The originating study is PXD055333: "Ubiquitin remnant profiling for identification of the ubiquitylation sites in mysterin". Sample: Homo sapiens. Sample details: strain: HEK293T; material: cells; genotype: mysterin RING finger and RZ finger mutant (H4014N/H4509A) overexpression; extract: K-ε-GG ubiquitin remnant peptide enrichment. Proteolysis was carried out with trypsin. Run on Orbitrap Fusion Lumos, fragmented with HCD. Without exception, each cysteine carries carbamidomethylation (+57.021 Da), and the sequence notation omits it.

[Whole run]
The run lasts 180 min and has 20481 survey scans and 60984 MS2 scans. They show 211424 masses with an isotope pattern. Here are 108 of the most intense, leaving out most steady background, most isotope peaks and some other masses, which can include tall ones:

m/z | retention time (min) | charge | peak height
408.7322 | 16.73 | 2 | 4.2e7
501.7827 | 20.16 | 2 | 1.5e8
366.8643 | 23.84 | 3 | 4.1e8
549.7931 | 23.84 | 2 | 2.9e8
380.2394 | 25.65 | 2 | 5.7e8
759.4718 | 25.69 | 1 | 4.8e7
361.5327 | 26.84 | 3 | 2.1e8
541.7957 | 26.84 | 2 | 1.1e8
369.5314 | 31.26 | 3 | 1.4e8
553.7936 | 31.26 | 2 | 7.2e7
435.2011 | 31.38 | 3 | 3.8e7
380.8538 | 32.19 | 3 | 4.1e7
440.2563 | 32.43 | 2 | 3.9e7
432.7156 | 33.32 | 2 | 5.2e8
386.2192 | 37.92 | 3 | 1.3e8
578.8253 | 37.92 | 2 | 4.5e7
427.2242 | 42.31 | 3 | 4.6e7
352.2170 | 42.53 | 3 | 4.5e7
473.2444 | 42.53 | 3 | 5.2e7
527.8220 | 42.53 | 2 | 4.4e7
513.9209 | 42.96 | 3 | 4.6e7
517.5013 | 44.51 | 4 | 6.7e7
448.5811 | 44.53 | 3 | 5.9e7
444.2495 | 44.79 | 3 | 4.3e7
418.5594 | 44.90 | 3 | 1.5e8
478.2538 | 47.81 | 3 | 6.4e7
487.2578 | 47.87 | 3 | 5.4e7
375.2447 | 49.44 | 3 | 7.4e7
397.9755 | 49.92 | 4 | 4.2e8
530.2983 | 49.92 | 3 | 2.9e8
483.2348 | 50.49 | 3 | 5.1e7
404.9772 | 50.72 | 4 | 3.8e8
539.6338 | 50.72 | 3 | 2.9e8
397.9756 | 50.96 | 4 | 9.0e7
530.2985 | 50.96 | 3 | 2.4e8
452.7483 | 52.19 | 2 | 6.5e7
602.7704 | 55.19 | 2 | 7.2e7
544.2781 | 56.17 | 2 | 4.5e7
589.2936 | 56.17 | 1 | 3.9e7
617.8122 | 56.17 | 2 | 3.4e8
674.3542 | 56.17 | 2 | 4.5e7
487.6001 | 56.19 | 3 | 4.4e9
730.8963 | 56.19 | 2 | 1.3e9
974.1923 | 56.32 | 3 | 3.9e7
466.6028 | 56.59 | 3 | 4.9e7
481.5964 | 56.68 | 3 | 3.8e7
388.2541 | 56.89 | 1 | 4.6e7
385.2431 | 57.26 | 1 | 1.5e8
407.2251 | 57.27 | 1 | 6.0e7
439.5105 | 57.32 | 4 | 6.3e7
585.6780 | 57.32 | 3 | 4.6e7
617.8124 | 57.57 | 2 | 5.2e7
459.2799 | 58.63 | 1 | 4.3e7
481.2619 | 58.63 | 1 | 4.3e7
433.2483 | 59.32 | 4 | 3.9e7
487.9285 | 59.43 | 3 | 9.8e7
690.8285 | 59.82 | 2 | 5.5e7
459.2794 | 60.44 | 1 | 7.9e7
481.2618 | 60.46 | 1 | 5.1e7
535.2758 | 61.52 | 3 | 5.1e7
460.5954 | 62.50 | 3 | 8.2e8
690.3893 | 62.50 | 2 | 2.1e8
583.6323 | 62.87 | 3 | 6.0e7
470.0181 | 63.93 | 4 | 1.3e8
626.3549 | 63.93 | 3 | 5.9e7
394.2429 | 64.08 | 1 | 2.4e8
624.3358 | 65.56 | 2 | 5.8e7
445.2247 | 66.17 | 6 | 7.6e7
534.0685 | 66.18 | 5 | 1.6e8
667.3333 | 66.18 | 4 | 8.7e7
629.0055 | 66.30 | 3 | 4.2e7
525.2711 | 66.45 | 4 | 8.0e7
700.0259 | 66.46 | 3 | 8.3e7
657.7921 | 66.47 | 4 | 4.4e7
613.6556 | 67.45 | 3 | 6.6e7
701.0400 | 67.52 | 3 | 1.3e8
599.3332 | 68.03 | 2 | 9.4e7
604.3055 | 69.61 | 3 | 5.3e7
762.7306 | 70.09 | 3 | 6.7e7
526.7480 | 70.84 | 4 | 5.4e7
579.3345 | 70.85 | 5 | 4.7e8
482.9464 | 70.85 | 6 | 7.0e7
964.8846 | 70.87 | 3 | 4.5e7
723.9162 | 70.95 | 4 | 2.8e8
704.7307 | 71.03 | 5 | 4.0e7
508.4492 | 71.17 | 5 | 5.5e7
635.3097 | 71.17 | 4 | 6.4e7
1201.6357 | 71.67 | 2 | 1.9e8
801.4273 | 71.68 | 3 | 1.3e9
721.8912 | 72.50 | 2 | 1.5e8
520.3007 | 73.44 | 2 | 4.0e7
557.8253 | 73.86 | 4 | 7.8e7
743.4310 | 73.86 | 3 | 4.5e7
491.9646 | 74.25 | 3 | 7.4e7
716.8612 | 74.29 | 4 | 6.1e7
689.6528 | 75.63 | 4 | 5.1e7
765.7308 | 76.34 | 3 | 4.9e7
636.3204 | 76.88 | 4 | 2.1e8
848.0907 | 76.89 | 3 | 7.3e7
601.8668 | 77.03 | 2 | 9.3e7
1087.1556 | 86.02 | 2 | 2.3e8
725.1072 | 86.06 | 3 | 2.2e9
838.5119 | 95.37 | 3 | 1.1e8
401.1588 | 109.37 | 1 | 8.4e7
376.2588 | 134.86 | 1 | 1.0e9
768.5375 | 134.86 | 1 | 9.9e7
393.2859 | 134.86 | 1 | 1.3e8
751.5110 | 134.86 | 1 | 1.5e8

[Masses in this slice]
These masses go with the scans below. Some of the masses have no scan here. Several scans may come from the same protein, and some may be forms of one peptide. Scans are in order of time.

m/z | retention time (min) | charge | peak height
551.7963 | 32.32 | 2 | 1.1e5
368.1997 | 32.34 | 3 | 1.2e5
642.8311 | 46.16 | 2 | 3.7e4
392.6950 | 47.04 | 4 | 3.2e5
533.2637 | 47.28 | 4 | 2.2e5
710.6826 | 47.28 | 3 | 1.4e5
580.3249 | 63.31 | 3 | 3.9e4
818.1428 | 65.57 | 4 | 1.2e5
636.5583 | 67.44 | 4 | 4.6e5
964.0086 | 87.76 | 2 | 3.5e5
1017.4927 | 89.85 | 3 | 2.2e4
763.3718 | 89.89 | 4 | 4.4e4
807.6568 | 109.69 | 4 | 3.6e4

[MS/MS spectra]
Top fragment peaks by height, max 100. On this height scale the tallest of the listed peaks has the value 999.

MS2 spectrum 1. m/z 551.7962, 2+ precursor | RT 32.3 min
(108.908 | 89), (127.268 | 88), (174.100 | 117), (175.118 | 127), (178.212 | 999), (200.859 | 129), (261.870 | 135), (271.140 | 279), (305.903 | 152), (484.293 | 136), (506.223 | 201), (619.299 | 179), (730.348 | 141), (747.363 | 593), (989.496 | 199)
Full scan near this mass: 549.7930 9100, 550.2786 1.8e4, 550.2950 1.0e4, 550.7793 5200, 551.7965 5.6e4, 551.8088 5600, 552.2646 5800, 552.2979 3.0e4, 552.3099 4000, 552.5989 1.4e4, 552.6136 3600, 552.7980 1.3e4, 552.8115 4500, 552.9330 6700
First choice: IK(+114.04)QIESDR
Estimated confidence: 99%
Peak labels:
175.118 → y1
484.293 → b3
506.223 → y4
619.299 → y5
730.348 → y6-NH3
747.363 → y6
989.496 → y7

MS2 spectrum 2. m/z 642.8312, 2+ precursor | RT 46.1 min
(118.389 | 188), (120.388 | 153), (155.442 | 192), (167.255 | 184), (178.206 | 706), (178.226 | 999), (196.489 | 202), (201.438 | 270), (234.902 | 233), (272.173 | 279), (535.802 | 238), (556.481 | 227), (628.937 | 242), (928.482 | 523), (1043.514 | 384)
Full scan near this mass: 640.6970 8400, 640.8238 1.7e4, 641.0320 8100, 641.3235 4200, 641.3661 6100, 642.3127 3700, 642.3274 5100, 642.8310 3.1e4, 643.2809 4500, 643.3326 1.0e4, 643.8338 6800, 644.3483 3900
First choice: AGLDGDEK(+114.04)LPR
Estimated confidence: 90%
Peak labels:
272.173 → y2
928.482 → y7
1043.514 → y8

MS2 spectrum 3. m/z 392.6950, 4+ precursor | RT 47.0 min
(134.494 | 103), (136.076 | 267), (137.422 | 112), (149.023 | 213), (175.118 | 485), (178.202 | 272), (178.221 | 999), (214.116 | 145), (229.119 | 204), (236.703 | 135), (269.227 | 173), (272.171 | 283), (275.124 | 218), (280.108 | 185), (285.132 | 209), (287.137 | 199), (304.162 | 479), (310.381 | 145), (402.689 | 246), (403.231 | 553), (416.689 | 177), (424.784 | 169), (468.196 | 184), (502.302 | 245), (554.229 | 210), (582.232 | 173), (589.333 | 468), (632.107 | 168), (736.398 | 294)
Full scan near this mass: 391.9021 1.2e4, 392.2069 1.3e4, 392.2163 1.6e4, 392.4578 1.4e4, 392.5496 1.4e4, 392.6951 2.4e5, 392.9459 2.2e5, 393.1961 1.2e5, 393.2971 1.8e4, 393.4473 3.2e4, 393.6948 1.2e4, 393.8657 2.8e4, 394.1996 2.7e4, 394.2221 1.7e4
First choice: ICFHHHFSVVER
Estimated confidence: 99%
Peak labels:
175.118 → y1
287.137 → y2-NH3
304.162 → y2
403.231 → y3
416.689 → b6++
502.302 → y4
589.333 → y5
736.398 → y6

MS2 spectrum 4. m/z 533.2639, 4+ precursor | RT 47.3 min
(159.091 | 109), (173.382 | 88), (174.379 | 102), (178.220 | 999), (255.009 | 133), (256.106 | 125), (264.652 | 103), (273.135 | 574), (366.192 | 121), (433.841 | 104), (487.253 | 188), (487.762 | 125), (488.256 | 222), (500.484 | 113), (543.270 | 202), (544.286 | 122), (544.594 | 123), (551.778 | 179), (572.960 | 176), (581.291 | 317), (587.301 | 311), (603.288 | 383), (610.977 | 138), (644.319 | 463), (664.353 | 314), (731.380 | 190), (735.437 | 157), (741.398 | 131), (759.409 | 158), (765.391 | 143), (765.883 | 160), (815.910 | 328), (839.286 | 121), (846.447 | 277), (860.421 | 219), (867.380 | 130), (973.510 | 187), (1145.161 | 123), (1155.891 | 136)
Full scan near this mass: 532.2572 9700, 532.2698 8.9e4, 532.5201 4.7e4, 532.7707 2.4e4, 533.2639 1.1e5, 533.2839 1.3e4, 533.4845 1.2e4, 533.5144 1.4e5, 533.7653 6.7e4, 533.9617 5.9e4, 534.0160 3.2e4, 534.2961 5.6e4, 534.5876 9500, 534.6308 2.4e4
First choice: NWAQTK(+114.04)NAELEKDAQNR
Estimated confidence: 99%
Peak labels:
159.091 → imm. W
273.135 → a2
366.192 → y6++
487.253 → y8++
488.256 → y4
543.270 → y9-NH3++
544.286 → y13+++
551.778 → y9++
587.301 → y10++
603.288 → y5
644.319 → y11++
731.380 → y6
765.391 → y12++
815.910 → y13++
860.421 → y7
973.510 → y8

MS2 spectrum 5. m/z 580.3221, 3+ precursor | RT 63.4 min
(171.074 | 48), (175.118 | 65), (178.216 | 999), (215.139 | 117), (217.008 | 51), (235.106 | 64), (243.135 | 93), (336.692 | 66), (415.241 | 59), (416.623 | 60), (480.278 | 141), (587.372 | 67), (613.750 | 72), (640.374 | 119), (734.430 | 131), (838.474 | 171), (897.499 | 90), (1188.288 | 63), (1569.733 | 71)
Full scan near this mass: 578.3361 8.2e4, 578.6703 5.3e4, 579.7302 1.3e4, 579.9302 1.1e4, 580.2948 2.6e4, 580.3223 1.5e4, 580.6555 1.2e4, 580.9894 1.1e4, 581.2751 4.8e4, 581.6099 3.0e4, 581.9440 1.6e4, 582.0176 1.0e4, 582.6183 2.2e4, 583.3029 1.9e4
First choice: LEVSMVK(+114.04)PTPGLTPR
Estimated confidence: 90%
Peak labels:
175.118 → y1
215.139 → a2
243.135 → b2
640.374 → y6
838.474 → y8

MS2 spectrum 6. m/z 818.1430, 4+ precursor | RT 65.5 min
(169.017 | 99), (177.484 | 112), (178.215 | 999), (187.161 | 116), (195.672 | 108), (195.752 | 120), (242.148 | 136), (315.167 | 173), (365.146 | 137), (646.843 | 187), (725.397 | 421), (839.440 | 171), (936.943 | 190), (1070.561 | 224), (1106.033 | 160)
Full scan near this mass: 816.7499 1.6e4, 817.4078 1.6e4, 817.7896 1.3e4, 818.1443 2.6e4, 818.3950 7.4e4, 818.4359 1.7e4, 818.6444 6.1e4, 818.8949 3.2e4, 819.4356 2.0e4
First choice: ALGIHQTGQK(+114.04)VTDDMYAEQTENPENPLR
Estimated confidence: 60%
Alternative assignments: another sequence or form (40%)
Peak labels:
242.148 → b3
725.397 → y6
839.440 → y7
936.943 → b16++

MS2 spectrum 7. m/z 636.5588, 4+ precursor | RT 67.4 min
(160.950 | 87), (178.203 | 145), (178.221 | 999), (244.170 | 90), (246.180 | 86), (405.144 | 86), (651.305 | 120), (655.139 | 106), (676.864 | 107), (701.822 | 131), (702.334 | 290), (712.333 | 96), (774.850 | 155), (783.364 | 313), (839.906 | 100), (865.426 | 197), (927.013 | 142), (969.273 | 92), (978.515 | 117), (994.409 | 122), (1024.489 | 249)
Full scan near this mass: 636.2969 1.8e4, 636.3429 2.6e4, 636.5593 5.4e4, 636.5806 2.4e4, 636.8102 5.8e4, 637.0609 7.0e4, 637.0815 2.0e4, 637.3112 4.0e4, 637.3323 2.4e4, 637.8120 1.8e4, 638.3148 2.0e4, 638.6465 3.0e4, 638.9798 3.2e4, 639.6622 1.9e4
First choice: unidentified

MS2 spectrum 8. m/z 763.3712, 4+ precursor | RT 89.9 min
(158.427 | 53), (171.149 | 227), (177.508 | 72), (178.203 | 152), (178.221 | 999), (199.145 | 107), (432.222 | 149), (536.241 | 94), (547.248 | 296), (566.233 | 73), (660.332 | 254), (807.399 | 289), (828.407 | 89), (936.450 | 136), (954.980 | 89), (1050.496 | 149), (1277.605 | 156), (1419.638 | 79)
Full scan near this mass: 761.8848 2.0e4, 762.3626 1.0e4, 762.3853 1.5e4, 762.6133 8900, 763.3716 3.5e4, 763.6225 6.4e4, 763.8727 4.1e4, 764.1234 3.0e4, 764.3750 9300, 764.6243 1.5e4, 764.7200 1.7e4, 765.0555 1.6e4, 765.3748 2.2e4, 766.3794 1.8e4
First choice: VVCRDPTQDAEFLK(+114.04)NLNEFLDAEGR
Estimated confidence: 90%
Peak labels:
171.149 → a2
199.145 → b2
432.222 → y4
536.241 → b9++
547.248 → y5
660.332 → y6
807.399 → y7
828.407 → b7
936.450 → y8
954.980 → y15++
1050.496 → y9
1277.605 → y11

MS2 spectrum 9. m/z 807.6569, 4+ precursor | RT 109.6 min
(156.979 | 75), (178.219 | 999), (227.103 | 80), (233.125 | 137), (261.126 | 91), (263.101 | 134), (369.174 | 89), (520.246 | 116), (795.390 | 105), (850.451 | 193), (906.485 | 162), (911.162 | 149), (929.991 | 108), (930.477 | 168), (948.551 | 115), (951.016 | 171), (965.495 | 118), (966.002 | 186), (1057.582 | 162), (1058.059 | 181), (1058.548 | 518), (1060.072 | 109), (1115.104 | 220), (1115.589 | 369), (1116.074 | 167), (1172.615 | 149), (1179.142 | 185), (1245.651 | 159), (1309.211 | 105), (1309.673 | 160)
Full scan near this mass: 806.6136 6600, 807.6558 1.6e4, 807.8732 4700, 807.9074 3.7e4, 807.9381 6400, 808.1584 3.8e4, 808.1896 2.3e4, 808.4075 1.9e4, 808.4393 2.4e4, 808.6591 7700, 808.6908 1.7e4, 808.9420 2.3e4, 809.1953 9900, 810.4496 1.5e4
First choice: FDYSPEFLLWALRPPGWLPQWHCGVR
Estimated confidence: 90%
Peak labels:
263.101 → b2
520.246 → y8++
795.390 → y13++
929.991 → y15++
965.495 → y16++
966.002 → y16++ M+1
1058.548 → y17++
1115.104 → y18++
1309.673 → y21++

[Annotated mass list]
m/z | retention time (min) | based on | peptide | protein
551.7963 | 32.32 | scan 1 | IK(+114.04)QIESDR | CDCA8
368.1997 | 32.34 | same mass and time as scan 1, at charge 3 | IK(+114.04)QIESDR | CDCA8
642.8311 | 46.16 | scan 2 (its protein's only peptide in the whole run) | AGLDGDEK(+114.04)LPR | KLRG2 (rests on one peptide)
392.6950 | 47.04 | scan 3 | ICFHHHFSVVER | AP3D1
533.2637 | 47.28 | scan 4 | NWAQTK(+114.04)NAELEKDAQNR | QRICH1
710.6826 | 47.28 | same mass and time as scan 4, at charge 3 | NWAQTK(+114.04)NAELEKDAQNR | QRICH1
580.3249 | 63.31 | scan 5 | LEVSMVK(+114.04)PTPGLTPR | CDCA8
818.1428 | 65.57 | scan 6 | ALGIHQTGQK(+114.04)VTDDMYAEQTENPENPLR (uncertain) | QRICH1, if the peptide is right
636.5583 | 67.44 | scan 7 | unlabelled | -
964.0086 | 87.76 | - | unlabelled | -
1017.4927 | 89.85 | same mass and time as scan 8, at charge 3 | VVCRDPTQDAEFLK(+114.04)NLNEFLDAEGR | PNMA8A
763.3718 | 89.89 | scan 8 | VVCRDPTQDAEFLK(+114.04)NLNEFLDAEGR | PNMA8A
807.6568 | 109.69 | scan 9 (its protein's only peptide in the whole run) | FDYSPEFLLWALRPPGWLPQWHCGVR | NMT1 (rests on one peptide)

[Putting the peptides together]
- Scans 1 and 5: 2 peptides of Borealin (CDCA8, Q53HL2). These scans cover residues 36-43 and 177-191 of its 280 residues.